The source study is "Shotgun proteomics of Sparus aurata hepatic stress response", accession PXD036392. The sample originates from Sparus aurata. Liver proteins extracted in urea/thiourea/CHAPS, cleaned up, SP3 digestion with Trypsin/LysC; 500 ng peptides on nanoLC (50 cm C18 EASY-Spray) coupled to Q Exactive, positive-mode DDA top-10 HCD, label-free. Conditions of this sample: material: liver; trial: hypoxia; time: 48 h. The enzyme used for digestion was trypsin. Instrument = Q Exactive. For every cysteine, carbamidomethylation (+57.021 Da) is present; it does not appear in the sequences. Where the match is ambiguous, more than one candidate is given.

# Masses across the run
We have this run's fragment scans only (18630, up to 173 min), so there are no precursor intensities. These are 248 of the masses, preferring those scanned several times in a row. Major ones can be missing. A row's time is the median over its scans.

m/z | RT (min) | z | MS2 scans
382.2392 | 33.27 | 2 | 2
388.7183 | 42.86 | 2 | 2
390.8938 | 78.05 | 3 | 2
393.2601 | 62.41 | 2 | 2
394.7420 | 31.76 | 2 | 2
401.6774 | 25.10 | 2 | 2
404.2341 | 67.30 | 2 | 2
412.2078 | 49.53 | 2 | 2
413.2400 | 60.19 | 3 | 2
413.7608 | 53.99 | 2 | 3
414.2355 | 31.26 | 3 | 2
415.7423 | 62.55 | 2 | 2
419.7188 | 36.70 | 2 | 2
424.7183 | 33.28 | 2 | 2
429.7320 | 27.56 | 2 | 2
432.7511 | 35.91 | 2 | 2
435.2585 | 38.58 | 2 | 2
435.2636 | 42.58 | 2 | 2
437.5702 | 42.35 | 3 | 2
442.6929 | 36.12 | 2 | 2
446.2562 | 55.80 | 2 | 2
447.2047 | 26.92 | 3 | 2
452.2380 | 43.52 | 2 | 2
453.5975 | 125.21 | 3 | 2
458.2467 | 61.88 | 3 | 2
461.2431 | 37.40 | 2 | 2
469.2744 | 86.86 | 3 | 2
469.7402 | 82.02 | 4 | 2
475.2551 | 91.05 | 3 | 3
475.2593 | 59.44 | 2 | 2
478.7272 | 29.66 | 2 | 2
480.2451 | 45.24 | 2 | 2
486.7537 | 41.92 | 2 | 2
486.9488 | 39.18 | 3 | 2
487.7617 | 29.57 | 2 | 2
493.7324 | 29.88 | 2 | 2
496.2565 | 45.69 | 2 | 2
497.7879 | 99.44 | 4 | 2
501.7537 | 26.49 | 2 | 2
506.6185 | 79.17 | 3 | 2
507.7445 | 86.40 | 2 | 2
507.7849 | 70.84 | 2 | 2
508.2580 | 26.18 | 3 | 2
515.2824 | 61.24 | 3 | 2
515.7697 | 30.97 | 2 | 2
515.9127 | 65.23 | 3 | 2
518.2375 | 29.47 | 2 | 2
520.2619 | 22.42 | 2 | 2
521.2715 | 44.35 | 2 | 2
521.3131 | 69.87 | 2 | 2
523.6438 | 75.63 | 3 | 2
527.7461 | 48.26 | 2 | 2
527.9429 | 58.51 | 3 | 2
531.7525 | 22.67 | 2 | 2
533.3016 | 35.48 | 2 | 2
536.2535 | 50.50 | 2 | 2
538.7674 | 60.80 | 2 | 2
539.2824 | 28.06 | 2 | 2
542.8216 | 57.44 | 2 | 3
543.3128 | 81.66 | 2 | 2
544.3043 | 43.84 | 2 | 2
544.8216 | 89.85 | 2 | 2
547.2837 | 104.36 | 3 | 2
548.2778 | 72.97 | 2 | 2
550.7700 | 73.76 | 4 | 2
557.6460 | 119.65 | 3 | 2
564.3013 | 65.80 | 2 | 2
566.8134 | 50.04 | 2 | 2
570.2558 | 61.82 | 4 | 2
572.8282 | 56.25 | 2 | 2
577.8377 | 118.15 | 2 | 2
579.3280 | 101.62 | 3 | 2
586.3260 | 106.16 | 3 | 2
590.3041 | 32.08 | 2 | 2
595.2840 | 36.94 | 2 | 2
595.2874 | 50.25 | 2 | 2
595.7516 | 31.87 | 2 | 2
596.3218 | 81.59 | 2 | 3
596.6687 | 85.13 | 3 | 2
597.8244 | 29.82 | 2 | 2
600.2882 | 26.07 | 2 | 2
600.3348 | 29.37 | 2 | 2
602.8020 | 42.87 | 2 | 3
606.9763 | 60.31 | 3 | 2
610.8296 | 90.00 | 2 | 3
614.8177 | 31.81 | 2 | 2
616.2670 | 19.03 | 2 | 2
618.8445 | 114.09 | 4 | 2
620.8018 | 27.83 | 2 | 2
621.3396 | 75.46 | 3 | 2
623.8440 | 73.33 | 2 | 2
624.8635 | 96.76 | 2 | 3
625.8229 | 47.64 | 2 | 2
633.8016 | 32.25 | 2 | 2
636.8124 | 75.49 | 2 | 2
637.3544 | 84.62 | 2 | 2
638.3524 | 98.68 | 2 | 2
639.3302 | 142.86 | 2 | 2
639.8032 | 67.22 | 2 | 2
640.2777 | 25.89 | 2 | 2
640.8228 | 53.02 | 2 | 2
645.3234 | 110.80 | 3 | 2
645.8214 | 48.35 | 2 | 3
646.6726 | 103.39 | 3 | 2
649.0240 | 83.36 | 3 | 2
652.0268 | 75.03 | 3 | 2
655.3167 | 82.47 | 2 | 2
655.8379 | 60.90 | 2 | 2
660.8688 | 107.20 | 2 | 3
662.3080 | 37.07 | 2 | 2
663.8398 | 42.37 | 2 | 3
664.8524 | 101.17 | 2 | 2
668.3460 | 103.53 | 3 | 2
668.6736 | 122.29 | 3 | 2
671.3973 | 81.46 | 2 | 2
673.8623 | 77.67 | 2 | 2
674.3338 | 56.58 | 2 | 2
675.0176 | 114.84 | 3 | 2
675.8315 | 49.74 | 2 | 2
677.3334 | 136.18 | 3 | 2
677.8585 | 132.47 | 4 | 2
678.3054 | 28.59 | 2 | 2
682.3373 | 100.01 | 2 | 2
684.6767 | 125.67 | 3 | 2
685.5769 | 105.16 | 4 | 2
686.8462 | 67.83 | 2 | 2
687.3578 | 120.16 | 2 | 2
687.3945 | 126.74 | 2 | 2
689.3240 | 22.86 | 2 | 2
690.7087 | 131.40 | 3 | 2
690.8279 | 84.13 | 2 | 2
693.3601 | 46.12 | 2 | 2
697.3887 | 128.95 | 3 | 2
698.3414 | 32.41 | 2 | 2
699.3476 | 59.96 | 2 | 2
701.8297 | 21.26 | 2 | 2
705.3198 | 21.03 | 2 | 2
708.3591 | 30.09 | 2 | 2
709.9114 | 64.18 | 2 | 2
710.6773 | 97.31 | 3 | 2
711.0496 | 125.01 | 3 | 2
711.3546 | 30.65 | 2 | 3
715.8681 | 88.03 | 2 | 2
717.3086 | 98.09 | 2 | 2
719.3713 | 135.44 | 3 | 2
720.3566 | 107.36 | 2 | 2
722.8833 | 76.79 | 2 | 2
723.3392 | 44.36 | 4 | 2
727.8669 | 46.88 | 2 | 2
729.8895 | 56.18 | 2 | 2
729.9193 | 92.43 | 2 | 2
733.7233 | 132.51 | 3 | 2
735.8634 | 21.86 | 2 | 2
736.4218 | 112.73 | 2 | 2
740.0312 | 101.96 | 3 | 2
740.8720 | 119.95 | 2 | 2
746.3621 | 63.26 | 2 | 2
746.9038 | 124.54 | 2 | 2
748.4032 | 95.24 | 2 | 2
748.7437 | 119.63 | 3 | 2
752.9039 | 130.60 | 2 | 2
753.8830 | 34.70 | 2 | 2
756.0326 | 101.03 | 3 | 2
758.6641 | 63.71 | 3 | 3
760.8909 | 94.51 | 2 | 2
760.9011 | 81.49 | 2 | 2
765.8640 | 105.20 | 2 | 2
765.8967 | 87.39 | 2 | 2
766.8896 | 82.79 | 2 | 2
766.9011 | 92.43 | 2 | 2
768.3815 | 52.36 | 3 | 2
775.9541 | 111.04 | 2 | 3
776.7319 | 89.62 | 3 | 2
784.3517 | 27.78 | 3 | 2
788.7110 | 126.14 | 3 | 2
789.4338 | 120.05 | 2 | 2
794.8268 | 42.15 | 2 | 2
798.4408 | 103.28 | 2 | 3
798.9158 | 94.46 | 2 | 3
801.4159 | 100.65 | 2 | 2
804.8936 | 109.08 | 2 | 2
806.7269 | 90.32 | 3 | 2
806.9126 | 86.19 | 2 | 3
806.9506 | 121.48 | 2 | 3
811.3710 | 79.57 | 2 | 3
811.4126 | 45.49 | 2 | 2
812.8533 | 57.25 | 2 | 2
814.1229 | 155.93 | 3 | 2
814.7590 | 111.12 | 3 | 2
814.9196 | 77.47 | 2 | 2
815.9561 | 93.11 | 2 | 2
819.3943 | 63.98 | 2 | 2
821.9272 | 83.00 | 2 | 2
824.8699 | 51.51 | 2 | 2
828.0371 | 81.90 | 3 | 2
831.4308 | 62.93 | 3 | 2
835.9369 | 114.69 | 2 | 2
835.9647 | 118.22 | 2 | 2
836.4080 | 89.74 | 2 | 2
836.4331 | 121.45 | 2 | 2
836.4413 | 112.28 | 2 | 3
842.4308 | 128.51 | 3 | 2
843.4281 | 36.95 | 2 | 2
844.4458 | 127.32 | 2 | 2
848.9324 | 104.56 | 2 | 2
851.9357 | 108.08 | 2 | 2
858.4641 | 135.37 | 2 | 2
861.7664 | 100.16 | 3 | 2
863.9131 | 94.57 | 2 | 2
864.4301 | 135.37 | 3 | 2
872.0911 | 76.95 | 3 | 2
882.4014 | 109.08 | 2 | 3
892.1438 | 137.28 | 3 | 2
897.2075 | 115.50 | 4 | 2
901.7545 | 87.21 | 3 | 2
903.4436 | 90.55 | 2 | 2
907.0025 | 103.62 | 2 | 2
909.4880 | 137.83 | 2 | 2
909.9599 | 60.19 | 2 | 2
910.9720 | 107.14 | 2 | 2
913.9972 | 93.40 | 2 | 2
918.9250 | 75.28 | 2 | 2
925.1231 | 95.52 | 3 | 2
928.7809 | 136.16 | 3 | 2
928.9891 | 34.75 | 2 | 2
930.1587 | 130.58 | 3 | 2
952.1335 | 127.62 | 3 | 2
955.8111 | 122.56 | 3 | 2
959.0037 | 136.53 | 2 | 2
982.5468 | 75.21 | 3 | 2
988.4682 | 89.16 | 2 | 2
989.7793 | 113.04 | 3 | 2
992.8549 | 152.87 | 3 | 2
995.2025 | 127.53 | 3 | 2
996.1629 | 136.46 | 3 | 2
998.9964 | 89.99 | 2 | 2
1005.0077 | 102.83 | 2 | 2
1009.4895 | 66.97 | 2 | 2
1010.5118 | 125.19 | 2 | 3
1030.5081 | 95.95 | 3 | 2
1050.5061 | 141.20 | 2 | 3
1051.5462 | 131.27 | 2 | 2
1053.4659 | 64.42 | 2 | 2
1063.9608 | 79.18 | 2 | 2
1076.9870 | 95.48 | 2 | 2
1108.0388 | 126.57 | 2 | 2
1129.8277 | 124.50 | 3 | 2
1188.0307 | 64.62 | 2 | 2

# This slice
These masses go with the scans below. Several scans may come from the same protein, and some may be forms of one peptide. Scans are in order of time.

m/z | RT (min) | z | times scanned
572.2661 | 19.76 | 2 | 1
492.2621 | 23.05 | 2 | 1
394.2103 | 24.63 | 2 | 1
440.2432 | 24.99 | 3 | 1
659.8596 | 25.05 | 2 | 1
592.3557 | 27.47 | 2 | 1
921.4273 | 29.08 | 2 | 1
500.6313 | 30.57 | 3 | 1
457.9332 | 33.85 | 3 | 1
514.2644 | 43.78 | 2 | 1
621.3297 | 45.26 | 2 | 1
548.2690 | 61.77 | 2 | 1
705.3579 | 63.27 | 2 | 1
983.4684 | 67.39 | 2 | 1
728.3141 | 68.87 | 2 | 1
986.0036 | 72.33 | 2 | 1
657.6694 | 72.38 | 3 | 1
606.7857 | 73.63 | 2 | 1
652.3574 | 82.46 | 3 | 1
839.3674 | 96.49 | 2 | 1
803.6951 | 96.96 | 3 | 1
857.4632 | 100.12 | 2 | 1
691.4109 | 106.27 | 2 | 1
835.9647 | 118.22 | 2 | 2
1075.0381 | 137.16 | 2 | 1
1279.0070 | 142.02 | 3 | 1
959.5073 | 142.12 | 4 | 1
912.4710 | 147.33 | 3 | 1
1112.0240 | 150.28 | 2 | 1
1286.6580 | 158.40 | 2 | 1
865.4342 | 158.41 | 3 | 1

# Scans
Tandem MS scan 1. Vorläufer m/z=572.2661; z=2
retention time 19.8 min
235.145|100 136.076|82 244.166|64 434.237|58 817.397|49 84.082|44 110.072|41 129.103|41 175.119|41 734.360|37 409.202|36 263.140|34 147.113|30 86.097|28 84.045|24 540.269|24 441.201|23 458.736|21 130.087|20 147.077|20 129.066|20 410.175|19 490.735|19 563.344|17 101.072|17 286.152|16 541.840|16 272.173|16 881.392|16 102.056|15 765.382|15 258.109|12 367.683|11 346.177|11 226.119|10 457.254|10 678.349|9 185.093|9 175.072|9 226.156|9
Call: YVM(ox)YHGTTR (confidence 0.99)
Marked peaks:
- 175.12: y1
- 434.24: y4
- 286.15: y5 2+
- 734.36: y6
- 367.68: y6 2+
- 881.39: y7
- 441.20: y7 2+
- 490.74: y8 2+
- 263.14: b2
- 410.18: b3
- 817.40: y7-CH4SO
- 409.20: y7-CH4SO 2+
- 458.74: y8-CH4SO 2+
- 346.18: b3-CH4SO
- 235.15: a2
- 540.27: precursor-CH4SO 2+
- 110.07: imm. H
- 136.08: imm. Y

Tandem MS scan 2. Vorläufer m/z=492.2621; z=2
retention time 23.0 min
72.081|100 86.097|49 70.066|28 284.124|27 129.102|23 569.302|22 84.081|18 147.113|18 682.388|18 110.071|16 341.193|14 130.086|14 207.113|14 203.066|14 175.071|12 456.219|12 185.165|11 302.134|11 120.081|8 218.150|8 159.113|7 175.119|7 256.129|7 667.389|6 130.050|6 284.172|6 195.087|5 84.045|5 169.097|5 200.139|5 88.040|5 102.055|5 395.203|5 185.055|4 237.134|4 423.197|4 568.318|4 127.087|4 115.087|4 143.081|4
Call: DSVIIDGHK (confidence 0.99)
Marked peaks:
- 147.11: y1
- 284.17: y2
- 341.19: y3
- 456.22: y4
- 569.30: y5
- 682.39: y6
- 203.07: b2
- 302.13: b3
- 129.10: y1-H2O
- 130.09: y1-NH3
- 185.06: b2-H2O
- 284.12: b3-H2O
- 88.04: a1
- 175.07: a2
- 195.09: GH internal
- 423.20: IDGH internal
- 72.08: imm. V
- 84.08: imm. K-NH3
- 86.10: imm. L/I
- 110.07: imm. H

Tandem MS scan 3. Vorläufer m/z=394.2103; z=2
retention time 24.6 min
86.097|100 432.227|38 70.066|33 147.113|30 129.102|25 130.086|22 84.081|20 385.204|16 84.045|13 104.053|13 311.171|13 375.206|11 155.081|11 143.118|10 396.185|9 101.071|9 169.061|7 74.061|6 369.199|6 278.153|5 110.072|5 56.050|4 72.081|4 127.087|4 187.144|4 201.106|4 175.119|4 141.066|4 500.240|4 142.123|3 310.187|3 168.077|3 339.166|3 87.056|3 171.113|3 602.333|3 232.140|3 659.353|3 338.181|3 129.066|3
Call: QGGLGPMK (confidence 0.99)
Marked peaks:
- 147.11: y1
- 278.15: y2
- 375.21: y3
- 432.23: y4
- 602.33: y6
- 659.35: y7
- 129.10: y1-H2O
- 130.09: y1-NH3
- 168.08: b2-H2O
- 169.06: b2-NH3
- 338.18: b4-H2O
- 339.17: b4-NH3
- 396.19: b5-NH3
- 101.07: a1
- 385.20: precursor-H2O 2+
- 127.09: GP-CO internal
- 143.12: GL-CO internal
- 155.08: GP internal
- 171.11: GL internal
- 70.07: imm. P
- 84.05: imm. Q-NH3
- 84.08: imm. K-NH3
- 86.10: imm. L/I
- 104.05: imm. M

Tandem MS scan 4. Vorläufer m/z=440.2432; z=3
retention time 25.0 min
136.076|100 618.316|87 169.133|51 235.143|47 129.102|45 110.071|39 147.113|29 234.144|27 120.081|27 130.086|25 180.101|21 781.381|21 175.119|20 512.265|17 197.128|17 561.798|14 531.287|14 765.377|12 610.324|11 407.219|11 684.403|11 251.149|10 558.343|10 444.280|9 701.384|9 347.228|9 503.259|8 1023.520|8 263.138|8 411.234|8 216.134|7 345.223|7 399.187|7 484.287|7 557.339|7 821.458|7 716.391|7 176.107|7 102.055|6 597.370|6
Call: VPVSDHSLHLSK (confidence 0.99)
Marked peaks:
- 147.11: y1
- 234.14: y2
- 347.23: y3
- 484.29: y4
- 597.37: y5
- 684.40: y6
- 821.46: y7
- 411.23: y7 2+
- 1023.52: y9
- 512.27: y9 2+
- 561.80: y10 2+
- 610.32: y11 2+
- 407.22: y11 3+
- 197.13: b2
- 129.10: y1-H2O
- 130.09: y1-NH3
- 216.13: y2-H2O
- 503.26: y9-H2O 2+
- 169.13: a2
- 399.19: PVSD internal
- 110.07: imm. H

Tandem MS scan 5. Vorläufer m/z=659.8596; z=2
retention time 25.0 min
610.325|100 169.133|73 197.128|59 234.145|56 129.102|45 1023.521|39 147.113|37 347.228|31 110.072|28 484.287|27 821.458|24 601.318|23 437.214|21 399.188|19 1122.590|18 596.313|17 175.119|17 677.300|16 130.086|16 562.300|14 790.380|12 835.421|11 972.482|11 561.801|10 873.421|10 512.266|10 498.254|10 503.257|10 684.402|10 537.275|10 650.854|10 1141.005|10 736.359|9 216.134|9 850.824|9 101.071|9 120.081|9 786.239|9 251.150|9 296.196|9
Same neutral mass as scan 4, in a different charge state and at about the same time. Shared peaks include that scan's y3, y4, y6, y7, y9, y9 2+, y10 2+ and y11 2+.
Call: VPVSDHSLHLSK (confidence 0.99)
Marked peaks:
- 147.11: y1
- 234.15: y2
- 347.23: y3
- 484.29: y4
- 684.40: y6
- 821.46: y7
- 1023.52: y9
- 512.27: y9 2+
- 1122.59: y10
- 561.80: y10 2+
- 610.33: y11 2+
- 197.13: b2
- 296.20: b3
- 498.25: b5
- 972.48: b9
- 129.10: y1-H2O
- 130.09: y1-NH3
- 216.13: y2-H2O
- 503.26: y9-H2O 2+
- 601.32: y11-H2O 2+
- 169.13: a2
- 650.85: precursor-H2O 2+
- 251.15: LH internal
- 399.19: PVSD internal
- 110.07: imm. H
- 562.30: y10 2+ isotope

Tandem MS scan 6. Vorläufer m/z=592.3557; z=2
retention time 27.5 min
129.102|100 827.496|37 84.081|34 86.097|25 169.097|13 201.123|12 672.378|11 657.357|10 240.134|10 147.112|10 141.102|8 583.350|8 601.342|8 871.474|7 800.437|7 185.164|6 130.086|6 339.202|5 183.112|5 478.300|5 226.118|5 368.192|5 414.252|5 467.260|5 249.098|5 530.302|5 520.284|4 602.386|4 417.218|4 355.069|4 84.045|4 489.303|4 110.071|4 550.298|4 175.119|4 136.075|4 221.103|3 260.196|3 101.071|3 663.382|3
Call: EVKPQIQTLK (confidence 0.99)
Marked peaks:
- 147.11: y1
- 260.20: y2
- 489.30: y4
- 602.39: y5
- 827.50: y7
- 414.25: y7 2+
- 478.30: y8 2+
- 129.10: y1-H2O
- 130.09: y1-NH3
- 339.20: b3-H2O
- 201.12: a2
- 583.35: precursor-H2O 2+
- 467.26: PQIQ internal
- 84.05: imm. E-H2O
- 84.08: imm. K-NH3
- 86.10: imm. L/I
- 101.07: imm. Q

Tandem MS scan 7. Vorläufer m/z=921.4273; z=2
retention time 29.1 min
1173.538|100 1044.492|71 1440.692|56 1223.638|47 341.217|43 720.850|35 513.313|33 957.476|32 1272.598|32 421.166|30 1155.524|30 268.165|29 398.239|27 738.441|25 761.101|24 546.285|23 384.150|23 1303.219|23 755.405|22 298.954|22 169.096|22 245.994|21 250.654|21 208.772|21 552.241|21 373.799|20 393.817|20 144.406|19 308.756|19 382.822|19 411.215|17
Call: no reliable match

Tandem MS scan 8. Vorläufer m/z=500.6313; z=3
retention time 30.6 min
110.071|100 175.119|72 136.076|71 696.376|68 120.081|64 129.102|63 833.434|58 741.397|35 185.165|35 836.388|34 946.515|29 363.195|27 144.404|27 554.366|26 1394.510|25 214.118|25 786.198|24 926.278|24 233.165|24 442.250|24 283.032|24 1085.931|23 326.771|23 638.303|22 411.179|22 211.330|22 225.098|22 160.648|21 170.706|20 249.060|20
Call: KGGVVLIHGEVVHR (confidence 0.90)
Marked peaks:
- 175.12: y1
- 696.38: y6
- 833.43: y7
- 946.52: y8
- 554.37: b6
- 214.12: GGV internal
- 110.07: imm. H

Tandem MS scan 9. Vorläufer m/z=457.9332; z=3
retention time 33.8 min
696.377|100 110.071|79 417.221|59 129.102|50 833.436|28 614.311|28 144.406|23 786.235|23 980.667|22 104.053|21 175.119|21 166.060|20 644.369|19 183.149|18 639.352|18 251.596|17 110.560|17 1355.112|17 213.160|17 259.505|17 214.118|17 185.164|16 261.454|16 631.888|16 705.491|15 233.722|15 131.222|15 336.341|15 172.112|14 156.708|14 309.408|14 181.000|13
Relative to scan 8, this peptide measures about 128.09 Da lighter. The peaks in common include scan 8's y1, y6 and y7.
Call: GGVVLIHGEVVHR (confidence 0.90)
Marked peaks:
- 175.12: y1
- 639.35: y5
- 696.38: y6
- 833.44: y7
- 417.22: y7 2+
- 214.12: b3
- 185.16: VL-CO internal
- 213.16: VL internal
- 110.07: imm. H

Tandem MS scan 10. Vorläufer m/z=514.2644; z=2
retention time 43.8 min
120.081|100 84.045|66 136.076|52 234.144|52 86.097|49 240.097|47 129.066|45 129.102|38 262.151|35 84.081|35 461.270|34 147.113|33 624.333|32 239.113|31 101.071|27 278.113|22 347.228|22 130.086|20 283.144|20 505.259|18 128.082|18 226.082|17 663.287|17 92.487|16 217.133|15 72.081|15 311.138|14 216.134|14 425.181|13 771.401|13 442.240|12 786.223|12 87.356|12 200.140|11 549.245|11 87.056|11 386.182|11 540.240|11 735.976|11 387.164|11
Call: QQFYNLSK (confidence 0.99)
Marked peaks:
- 147.11: y1
- 234.14: y2
- 347.23: y3
- 461.27: y4
- 624.33: y5
- 771.40: y6
- 129.10: y1-H2O
- 130.09: y1-NH3
- 216.13: y2-H2O
- 239.11: b2-H2O
- 240.10: b2-NH3
- 386.18: b3-H2O
- 387.16: b3-NH3
- 549.25: b4-H2O
- 663.29: b5-H2O
- 101.07: a1
- 505.26: precursor-H2O 2+
- 278.11: YN internal
- 283.14: FY-CO internal
- 311.14: FY internal
- 425.18: FYN internal
- 84.05: imm. Q-NH3
- 84.08: imm. K-NH3
- 86.10: imm. L/I
- 87.06: imm. N
- 120.08: imm. F
- 136.08: imm. Y

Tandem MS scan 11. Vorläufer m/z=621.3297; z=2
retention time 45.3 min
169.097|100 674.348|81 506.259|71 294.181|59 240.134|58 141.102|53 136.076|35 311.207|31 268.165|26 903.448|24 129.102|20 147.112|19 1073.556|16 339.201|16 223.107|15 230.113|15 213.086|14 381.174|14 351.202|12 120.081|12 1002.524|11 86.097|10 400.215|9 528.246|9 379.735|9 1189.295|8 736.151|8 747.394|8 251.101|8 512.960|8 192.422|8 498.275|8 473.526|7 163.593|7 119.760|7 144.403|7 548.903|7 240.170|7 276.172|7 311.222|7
Call: APAVTQPAPDFK (confidence 0.99)
Marked peaks:
- 147.11: y1
- 294.18: y2
- 506.26: y4
- 674.35: y6
- 903.45: y8
- 1002.52: y9
- 1073.56: y10
- 169.10: b2
- 240.13: b3
- 339.20: b4
- 129.10: y1-H2O
- 276.17: y2-H2O
- 141.10: a2
- 311.21: a4
- 213.09: PD internal
- 230.11: TQ internal
- 268.17: PAV internal
- 381.17: PAPD internal
- 400.22: AVTQ internal
- 528.25: PAPDF internal
- 120.08: imm. F

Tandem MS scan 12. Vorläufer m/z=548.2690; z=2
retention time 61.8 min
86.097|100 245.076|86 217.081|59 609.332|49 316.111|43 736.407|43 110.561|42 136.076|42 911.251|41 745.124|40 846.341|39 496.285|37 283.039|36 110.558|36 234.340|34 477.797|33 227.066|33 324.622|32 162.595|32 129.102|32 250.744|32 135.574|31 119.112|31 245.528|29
Call: EDELLASYR (confidence 0.90)
Marked peaks:
- 609.33: y5
- 245.08: b2
- 227.07: b2-H2O
- 217.08: a2
- 86.10: imm. L/I
- 136.08: imm. Y

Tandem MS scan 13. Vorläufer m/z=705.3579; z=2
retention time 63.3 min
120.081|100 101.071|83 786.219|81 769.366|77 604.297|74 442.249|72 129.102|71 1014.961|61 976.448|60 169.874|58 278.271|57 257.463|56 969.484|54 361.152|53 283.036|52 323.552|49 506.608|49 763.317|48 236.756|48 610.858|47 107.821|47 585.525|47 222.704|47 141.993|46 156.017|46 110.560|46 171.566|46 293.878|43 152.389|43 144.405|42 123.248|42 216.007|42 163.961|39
Call: FRHEASFTMKR (confidence 0.50)
Marked peaks:
- 969.48: y8
- 976.45: b8
- 120.08: imm. F

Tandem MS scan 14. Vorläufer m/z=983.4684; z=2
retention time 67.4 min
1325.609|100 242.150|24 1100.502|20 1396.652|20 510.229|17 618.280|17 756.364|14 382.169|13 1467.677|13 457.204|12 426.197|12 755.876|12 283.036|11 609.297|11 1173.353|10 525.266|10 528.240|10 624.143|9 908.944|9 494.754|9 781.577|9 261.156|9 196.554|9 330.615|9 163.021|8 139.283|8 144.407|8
Call: IGGDGVAAPQTNEFGYGGQK (confidence 0.90)
Marked peaks:
- 609.30: y6
- 756.36: y7
- 1100.50: y10
- 1325.61: y12
- 1396.65: y13
- 1467.68: y14
- 382.17: b5-H2O
- 242.15: VAA internal

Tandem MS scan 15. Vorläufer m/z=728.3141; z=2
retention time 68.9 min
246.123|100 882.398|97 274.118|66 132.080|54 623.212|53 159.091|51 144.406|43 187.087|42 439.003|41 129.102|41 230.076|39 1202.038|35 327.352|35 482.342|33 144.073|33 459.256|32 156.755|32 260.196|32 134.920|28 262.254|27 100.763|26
Call: SWNDAPCSYDLK (confidence 0.90)
Marked peaks:
- 260.20: y2
- 882.40: y7
- 274.12: b2
- 129.10: y1-H2O
- 246.12: a2
- 623.21: PCSYD internal
- 159.09: imm. W

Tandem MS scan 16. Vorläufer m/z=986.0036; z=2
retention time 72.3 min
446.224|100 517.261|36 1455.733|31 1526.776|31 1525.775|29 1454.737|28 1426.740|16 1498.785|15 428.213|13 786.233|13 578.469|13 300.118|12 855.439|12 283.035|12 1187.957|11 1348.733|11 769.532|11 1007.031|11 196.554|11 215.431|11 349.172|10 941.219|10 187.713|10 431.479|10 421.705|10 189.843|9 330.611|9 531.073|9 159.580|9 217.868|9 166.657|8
Call: IENVNERWNSLVAPSDK (confidence 0.90)
Marked peaks:
- 349.17: y3
- 446.22: y4
- 517.26: y5
- 855.44: b7
- 1454.74: b12
- 1525.78: b13
- 428.21: y4-H2O
- 1426.74: a12
- 300.12: PSD internal
- 1455.73: b12 isotope
- 1526.78: b13 isotope

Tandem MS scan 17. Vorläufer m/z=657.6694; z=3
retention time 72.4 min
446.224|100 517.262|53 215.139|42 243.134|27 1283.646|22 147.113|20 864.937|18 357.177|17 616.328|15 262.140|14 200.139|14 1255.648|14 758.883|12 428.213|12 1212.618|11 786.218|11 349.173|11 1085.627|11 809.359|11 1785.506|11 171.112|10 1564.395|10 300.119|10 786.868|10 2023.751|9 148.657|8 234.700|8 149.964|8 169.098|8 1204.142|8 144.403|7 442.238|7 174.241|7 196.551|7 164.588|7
Same neutral mass as scan 16, at another charge and at about the same time. Recurring here: that scan's y3, y4 and y5.
Call: IENVNERWNSLVAPSDK (confidence 0.99)
Marked peaks:
- 147.11: y1
- 262.14: y2
- 349.17: y3
- 446.22: y4
- 517.26: y5
- 616.33: y6
- 864.94: y15 2+
- 243.13: b2
- 357.18: b3
- 428.21: y4-H2O
- 1255.65: y11-NH3
- 215.14: a2
- 169.10: AP internal
- 171.11: VA internal
- 300.12: PSD internal

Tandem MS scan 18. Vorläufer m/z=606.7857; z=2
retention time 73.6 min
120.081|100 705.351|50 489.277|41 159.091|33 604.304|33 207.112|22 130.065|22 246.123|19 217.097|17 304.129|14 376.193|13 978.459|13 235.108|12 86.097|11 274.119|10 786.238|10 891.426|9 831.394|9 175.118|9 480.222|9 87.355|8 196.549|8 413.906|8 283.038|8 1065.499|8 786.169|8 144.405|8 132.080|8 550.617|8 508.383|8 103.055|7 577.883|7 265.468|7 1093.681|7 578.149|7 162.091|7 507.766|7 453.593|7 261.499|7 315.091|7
Call: FSSWTDLSNR (confidence 0.99)
Marked peaks:
- 175.12: y1
- 376.19: y3
- 489.28: y4
- 604.30: y5
- 705.35: y6
- 891.43: y7
- 978.46: y8
- 1065.50: y9
- 235.11: b2
- 217.10: b2-H2O
- 304.13: b3-H2O
- 207.11: a2
- 246.12: SW-CO internal
- 274.12: SW internal
- 86.10: imm. L/I
- 120.08: imm. F
- 159.09: imm. W

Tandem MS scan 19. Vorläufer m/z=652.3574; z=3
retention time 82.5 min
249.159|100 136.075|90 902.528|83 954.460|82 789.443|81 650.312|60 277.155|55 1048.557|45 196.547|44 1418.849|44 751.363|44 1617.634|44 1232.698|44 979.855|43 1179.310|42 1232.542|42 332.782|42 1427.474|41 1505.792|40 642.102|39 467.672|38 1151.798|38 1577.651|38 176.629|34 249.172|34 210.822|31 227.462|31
Call: SSTSGHVLNAVIGSNSLALK (confidence 0.60)
Marked peaks:
- 789.44: y8
- 902.53: y9
- 954.46: b10
- 751.36: b8-H2O

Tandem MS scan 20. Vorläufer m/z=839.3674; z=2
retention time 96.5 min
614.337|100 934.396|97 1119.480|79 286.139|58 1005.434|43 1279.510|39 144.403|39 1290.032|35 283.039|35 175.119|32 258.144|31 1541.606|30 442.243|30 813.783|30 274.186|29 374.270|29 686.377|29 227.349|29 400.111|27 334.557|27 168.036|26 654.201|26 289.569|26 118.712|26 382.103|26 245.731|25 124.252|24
Call: DGILCNACCPGWVR (confidence 0.99)
Marked peaks:
- 175.12: y1
- 274.19: y2
- 614.34: y5
- 934.40: y7
- 1005.43: y8
- 1119.48: y9
- 1279.51: y10
- 286.14: b3
- 258.14: a3

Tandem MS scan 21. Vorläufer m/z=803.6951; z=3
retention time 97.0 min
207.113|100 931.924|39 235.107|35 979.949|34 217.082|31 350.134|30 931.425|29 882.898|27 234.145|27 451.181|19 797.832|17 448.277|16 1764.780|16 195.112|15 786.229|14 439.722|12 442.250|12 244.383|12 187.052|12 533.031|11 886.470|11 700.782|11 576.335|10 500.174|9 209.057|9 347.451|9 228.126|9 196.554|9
Call: SFDTPPPPMDEGHDFYQTISK (confidence 0.90)
Marked peaks:
- 234.15: y2
- 448.28: y4
- 576.34: y5
- 886.47: y7
- 1764.78: y15
- 882.90: y15 2+
- 931.43: y16 2+
- 979.95: y17 2+
- 235.11: b2
- 350.13: b3
- 451.18: b4
- 207.11: a2
- 195.11: PP internal
- 217.08: DT internal
- 931.92: y16 2+ isotope

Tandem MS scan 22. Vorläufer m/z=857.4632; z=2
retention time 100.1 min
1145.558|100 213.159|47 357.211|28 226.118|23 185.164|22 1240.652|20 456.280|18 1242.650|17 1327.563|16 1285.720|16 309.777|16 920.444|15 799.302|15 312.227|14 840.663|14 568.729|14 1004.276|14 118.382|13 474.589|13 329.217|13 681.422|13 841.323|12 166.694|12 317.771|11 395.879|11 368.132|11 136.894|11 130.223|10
Call: VIVSGLPQSGSWQDLK (confidence 0.90)
Marked peaks:
- 920.44: y8
- 1145.56: y10
- 213.16: b2
- 312.23: b3
- 456.28: b5
- 357.21: y3-H2O
- 185.16: a2
- 226.12: PQ internal

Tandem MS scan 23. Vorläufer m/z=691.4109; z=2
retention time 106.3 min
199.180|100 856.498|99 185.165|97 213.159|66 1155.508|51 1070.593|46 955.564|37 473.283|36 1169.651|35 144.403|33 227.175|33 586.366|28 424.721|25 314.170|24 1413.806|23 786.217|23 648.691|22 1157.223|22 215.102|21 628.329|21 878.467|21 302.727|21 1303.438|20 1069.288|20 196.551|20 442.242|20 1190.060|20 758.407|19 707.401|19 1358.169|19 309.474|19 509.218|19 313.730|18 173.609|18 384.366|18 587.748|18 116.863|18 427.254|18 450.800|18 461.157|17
Call: VLVDVGNVIAINR (confidence 0.99)
Marked peaks:
- 473.28: y4
- 586.37: y5
- 856.50: y8
- 955.56: y9
- 1070.59: y10
- 1169.65: y11
- 213.16: b2
- 427.25: b4
- 185.17: a2
- 314.17: VDV internal

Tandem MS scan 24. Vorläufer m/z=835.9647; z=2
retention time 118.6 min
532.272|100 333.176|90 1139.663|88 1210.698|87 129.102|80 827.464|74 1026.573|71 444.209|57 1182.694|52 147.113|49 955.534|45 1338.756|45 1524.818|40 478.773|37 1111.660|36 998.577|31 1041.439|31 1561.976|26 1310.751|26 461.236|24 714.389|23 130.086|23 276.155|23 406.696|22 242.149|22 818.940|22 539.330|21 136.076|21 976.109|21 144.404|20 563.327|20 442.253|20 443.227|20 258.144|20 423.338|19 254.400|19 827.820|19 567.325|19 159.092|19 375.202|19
Call: APLREFIQALAQGEK (confidence 0.99)
Marked peaks:
- 147.11: y1
- 276.16: y2
- 333.18: y3
- 461.24: y4
- 532.27: y5
- 567.33: b5
- 714.39: b6
- 955.53: b8
- 1026.57: b9
- 1139.66: b10
- 1210.70: b11
- 1338.76: b12
- 1524.82: b14
- 129.10: y1-H2O
- 130.09: y1-NH3
- 258.14: y2-H2O
- 443.23: y4-H2O
- 444.21: y4-NH3
- 539.33: a5
- 998.58: a9
- 1111.66: a10
- 1182.69: a11
- 1310.75: a12
- 242.15: IQ internal

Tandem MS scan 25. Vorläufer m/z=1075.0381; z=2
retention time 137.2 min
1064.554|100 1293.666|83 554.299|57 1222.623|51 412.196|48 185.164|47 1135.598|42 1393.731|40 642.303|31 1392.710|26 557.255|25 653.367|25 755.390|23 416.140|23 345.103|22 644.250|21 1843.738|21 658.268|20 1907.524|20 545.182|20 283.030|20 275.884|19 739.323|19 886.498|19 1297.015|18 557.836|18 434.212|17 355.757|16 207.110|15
Call: IVGGDDAEVASAPWQVMLYK (confidence 0.90)
Marked peaks:
- 554.30: y4
- 653.37: y5
- 1064.55: y8
- 1135.60: y9
- 1222.62: y10
- 1293.67: y11
- 557.26: b6
- 739.32: b8-H2O
- 185.16: a2
- 345.10: GGDD internal
- 412.20: PWQ internal
- 642.30: PWQVM internal
- 755.39: PWQVML internal

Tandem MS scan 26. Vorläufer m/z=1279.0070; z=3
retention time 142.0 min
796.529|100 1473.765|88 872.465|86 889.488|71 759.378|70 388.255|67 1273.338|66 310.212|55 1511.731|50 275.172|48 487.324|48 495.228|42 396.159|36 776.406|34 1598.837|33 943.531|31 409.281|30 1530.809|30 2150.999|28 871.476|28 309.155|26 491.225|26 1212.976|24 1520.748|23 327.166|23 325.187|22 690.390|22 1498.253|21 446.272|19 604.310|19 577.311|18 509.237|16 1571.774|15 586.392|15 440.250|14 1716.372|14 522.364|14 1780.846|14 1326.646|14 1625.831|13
Call: QAPQTIHLPTGDTLDVFDAAERYQQSGVPLVVLAGK (confidence 0.90)
Marked peaks:
- 275.17: y3
- 388.26: y4
- 487.32: y5
- 586.39: y6
- 796.53: y8
- 943.53: y18 2+
- 1598.84: y30 2+
- 776.41: b7
- 889.49: b8
- 1473.77: b14
- 509.24: b5-NH3
- 759.38: b7-NH3
- 871.48: b8-H2O
- 872.47: b8-NH3
- 1571.77: b15-NH3
- 1511.73: b28-NH3 2+
- 1273.34: precursor-NH3 3+
- 309.16: PQT-H2O internal
- 310.21: VPL internal
- 327.17: PQT internal
- 409.28: VPLV internal
- 440.25: PQTI internal
- 522.36: PLVVL internal
- 577.31: PQTIH internal
- 690.39: PQTIHL internal

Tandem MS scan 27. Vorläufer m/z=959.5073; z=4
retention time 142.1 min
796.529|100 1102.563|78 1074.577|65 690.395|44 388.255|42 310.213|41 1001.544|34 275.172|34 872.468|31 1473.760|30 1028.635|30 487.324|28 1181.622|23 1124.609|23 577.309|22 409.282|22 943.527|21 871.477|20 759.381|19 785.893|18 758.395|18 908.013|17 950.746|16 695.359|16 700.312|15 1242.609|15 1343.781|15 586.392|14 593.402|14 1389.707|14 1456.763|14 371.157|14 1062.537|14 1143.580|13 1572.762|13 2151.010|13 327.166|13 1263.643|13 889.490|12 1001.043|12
The same neutral mass as scan 26, at another charge and at about the same time. Recurring here: scan 26's b8, b14, y3, y4, y5, y6, y8 and y18 2+.
Call: QAPQTIHLPTGDTLDVFDAAERYQQSGVPLVVLAGK (confidence 0.90)
Marked peaks:
- 275.17: y3
- 388.26: y4
- 487.32: y5
- 586.39: y6
- 796.53: y8
- 908.01: y17 2+
- 943.53: y18 2+
- 1001.04: y19 2+
- 1074.58: y20 2+
- 1181.62: y22 2+
- 889.49: b8
- 1473.76: b14
- 758.40: b7-H2O
- 759.38: b7-NH3
- 871.48: b8-H2O
- 872.47: b8-NH3
- 1242.61: b12-NH3
- 785.89: b15-H2O 2+
- 310.21: VPL internal
- 327.17: PQT internal
- 371.16: PTGD internal
- 409.28: VPLV internal
- 577.31: PQTIH internal
- 593.40: PLVVLA internal
- 690.40: PQTIHL internal

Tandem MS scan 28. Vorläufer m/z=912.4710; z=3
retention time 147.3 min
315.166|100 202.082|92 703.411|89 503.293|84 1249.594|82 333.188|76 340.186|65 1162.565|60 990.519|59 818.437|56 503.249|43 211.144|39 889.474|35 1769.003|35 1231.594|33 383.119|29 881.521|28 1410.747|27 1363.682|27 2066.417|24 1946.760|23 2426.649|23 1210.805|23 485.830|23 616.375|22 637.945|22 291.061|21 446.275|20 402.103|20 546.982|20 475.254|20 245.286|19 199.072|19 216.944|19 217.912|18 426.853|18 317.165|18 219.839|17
Call: SNLVGMGVIPLEYLSGDTADSLGLTGR (confidence 0.90)
Marked peaks:
- 333.19: y3
- 446.28: y4
- 503.29: y5
- 616.38: y6
- 703.41: y7
- 818.44: y8
- 889.47: y9
- 990.52: y10
- 1162.57: y12
- 1249.59: y13
- 202.08: b2
- 315.17: b3
- 1231.59: y13-H2O
- 211.14: IP internal
- 340.19: PLE internal
- 503.25: PLEY internal

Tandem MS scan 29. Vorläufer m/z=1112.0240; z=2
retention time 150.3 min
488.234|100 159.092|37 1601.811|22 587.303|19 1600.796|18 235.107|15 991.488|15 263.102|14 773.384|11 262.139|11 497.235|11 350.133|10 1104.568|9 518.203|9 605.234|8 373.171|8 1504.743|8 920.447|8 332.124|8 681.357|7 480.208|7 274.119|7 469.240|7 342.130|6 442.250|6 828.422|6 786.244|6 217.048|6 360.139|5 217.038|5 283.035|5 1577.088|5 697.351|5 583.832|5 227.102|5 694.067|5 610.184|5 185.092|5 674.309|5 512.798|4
Call: DFSWSPGDNIIAFWVPEDK (confidence 0.99)
Marked peaks:
- 262.14: y2
- 488.23: y4
- 587.30: y5
- 773.38: y6
- 920.45: y7
- 991.49: y8
- 1104.57: y9
- 1600.80: y14
- 263.10: b2
- 350.13: b3
- 373.17: y3-H2O
- 332.12: b3-H2O
- 518.20: b4-H2O
- 605.23: b5-H2O
- 235.11: a2
- 185.09: SP internal
- 227.10: PE internal
- 274.12: SW internal
- 342.13: PED internal
- 497.24: PGDNI internal
- 159.09: imm. W
- 1601.81: y14 isotope

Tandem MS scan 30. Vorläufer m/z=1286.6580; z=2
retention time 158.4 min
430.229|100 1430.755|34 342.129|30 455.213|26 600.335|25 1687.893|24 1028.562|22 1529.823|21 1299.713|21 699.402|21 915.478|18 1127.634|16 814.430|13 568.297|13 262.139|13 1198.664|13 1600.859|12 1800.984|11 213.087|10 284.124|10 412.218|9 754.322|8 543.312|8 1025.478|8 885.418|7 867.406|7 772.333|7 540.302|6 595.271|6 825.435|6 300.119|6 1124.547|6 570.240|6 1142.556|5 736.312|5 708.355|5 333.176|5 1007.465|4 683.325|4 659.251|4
Call: DTTPDELLSAVMTAVLTDVGLPADK (confidence 0.99)
Marked peaks:
- 262.14: y2
- 333.18: y3
- 430.23: y4
- 543.31: y5
- 600.34: y6
- 699.40: y7
- 814.43: y8
- 915.48: y9
- 1028.56: y10
- 1127.63: y11
- 1198.66: y12
- 1299.71: y13
- 1430.76: y14
- 1529.82: y15
- 1600.86: y16
- 1687.89: y17
- 1800.98: y18
- 659.25: b6
- 772.33: b7
- 885.42: b8
- 1142.56: b11
- 412.22: y4-H2O
- 300.12: b3-H2O
- 754.32: b7-H2O
- 867.41: b8-H2O
- 1025.48: b10-H2O
- 1124.55: b11-H2O
- 213.09: PD internal
- 284.12: PAD internal
- 342.13: PDE internal
- 455.21: PDEL internal
- 568.30: PDELL internal

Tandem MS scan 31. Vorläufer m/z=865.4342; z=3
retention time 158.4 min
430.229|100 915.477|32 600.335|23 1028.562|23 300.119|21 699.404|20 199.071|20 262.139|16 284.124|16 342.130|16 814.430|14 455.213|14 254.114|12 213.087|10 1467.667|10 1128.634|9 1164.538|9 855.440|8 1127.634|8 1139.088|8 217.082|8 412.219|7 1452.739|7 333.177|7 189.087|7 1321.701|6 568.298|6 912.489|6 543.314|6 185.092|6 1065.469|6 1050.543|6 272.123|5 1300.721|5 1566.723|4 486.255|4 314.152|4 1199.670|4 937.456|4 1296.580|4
Compared with scan 30, the neutral mass is about 21.98 Da heavier. Shared peaks include scan 30's y4, y5, y6, y7, y8, y9, y10 and y11. Moved by the same mass: that scan's b11 to 1164.54.
Call: DTTPDELLSAVMTAVLTDVGLPADK plus a sodium ion in place of a proton (+21.982 Da), site not determined (confidence 0.90)
Marked peaks:
- 262.14: y2
- 333.18: y3
- 430.23: y4
- 543.31: y5
- 600.34: y6
- 699.40: y7
- 814.43: y8
- 915.48: y9
- 1028.56: y10
- 1127.63: y11
- 1139.09: y22 2+
- 217.08: b2
- 1065.47: b10
- 1164.54: b11
- 1467.67: b14
- 1566.72: b15
- 412.22: y4-H2O
- 199.07: b2-H2O
- 300.12: b3-H2O
- 189.09: a2
- 272.12: DVG internal
- 284.12: PAD internal
- 1128.63: y11 isotope

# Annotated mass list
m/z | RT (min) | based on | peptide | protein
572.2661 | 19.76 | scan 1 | YVM(ox)YHGTTR | Grass carp reovirus (GCRV)-induced gene 2i (A0A671XFE0)
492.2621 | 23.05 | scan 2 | DSVIIDGHK | GLYCTK
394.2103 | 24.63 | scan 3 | QGGLGPMK | PRDX4
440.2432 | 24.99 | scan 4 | VPVSDHSLHLSK | PRDX4
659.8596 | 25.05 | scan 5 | VPVSDHSLHLSK | PRDX4
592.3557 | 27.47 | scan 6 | EVKPQIQTLK | PSME1
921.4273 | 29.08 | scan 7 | unlabelled | -
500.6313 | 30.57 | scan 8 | KGGVVLIHGEVVHR | PHYHD1
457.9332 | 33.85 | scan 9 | GGVVLIHGEVVHR | PHYHD1
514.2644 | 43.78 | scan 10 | QQFYNLSK | ACO1
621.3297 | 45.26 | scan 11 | APAVTQPAPDFK | PRDX3
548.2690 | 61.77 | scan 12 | EDELLASYR | Prothrombin (A0A671UFW5)
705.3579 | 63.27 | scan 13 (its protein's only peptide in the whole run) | FRHEASFTMKR (only a guess) | DNAH5, if the peptide is right (rests on one peptide)
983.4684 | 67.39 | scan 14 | IGGDGVAAPQTNEFGYGGQK | FUBP1
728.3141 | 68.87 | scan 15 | SWNDAPCSYDLK | C-type lectin domain family 4 member M-like (A0A671U7I0)
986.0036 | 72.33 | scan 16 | IENVNERWNSLVAPSDK | ACO1
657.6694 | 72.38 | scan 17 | IENVNERWNSLVAPSDK | ACO1
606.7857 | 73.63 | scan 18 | FSSWTDLSNR | Epoxide hydrolase 1 (A0A671YVR0)
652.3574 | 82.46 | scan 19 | SSTSGHVLNAVIGSNSLALK (uncertain) | GLYCTK, if the peptide is right
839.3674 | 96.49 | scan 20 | DGILCNACCPGWVR | carbonyl reductase (NADPH) (K7P680)
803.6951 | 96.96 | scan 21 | SFDTPPPPMDEGHDFYQTISK | a variant or close relative of Phosphoglycerate mutase (A0A671YQM0)
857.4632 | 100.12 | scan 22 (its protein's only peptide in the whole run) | VIVSGLPQSGSWQDLK | a variant or close relative of srsf1b (rests on one peptide)
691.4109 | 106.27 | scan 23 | VLVDVGNVIAINR | a variant or close relative of Grass carp reovirus (GCRV)-induced gene 2i (A0A671XFE0)
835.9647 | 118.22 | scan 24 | APLREFIQALAQGEK | SHMT1
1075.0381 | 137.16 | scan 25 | IVGGDDAEVASAPWQVMLYK | Prothrombin (A0A671UFW5)
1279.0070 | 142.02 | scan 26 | QAPQTIHLPTGDTLDVFDAAERYQQSGVPLVVLAGK | ACO1
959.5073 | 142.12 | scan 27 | QAPQTIHLPTGDTLDVFDAAERYQQSGVPLVVLAGK | ACO1
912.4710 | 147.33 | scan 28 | SNLVGMGVIPLEYLSGDTADSLGLTGR | ACO1
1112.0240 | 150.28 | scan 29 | DFSWSPGDNIIAFWVPEDK | EIF3B
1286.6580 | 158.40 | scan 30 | DTTPDELLSAVMTAVLTDVGLPADK | ACAA1
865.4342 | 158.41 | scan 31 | DTTPDELLSAVMTAVLTDVGLPADK with a sodium ion in place of a proton (+21.982 Da) (unlocalised) | ACAA1

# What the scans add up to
- Scans 1 and 23: 2 peptides of Grass carp reovirus (GCRV)-induced gene 2i (A0A671XFE0) or of its close relatives.
- Scans 3, 4 and 5: 2 peptides of thioredoxin-dependent peroxiredoxin (PRDX4, A0A671TQ81). These scans cover residues 113-124 and 212-219 of its 317 residues.
- Scans 8 and 9: 2 peptides of Phytanoyl-CoA dioxygenase domain-containing protein 1 (PHYHD1, A0A671W6S3). These scans cover residues 244-257 of its 302 residues.
- Scans 10, 16, 17, 26, 27 and 28: 4 peptides of Cytoplasmic aconitate hydratase (ACO1, A0A671UBD4). These scans cover residues 32-39, 629-645, 750-785 and 819-845 of its 903 residues.
- Scans 12 and 25: 2 peptides of Prothrombin (f2, A0A671UFW5). These scans cover residues 359-367 and 371-390 of its 633 residues.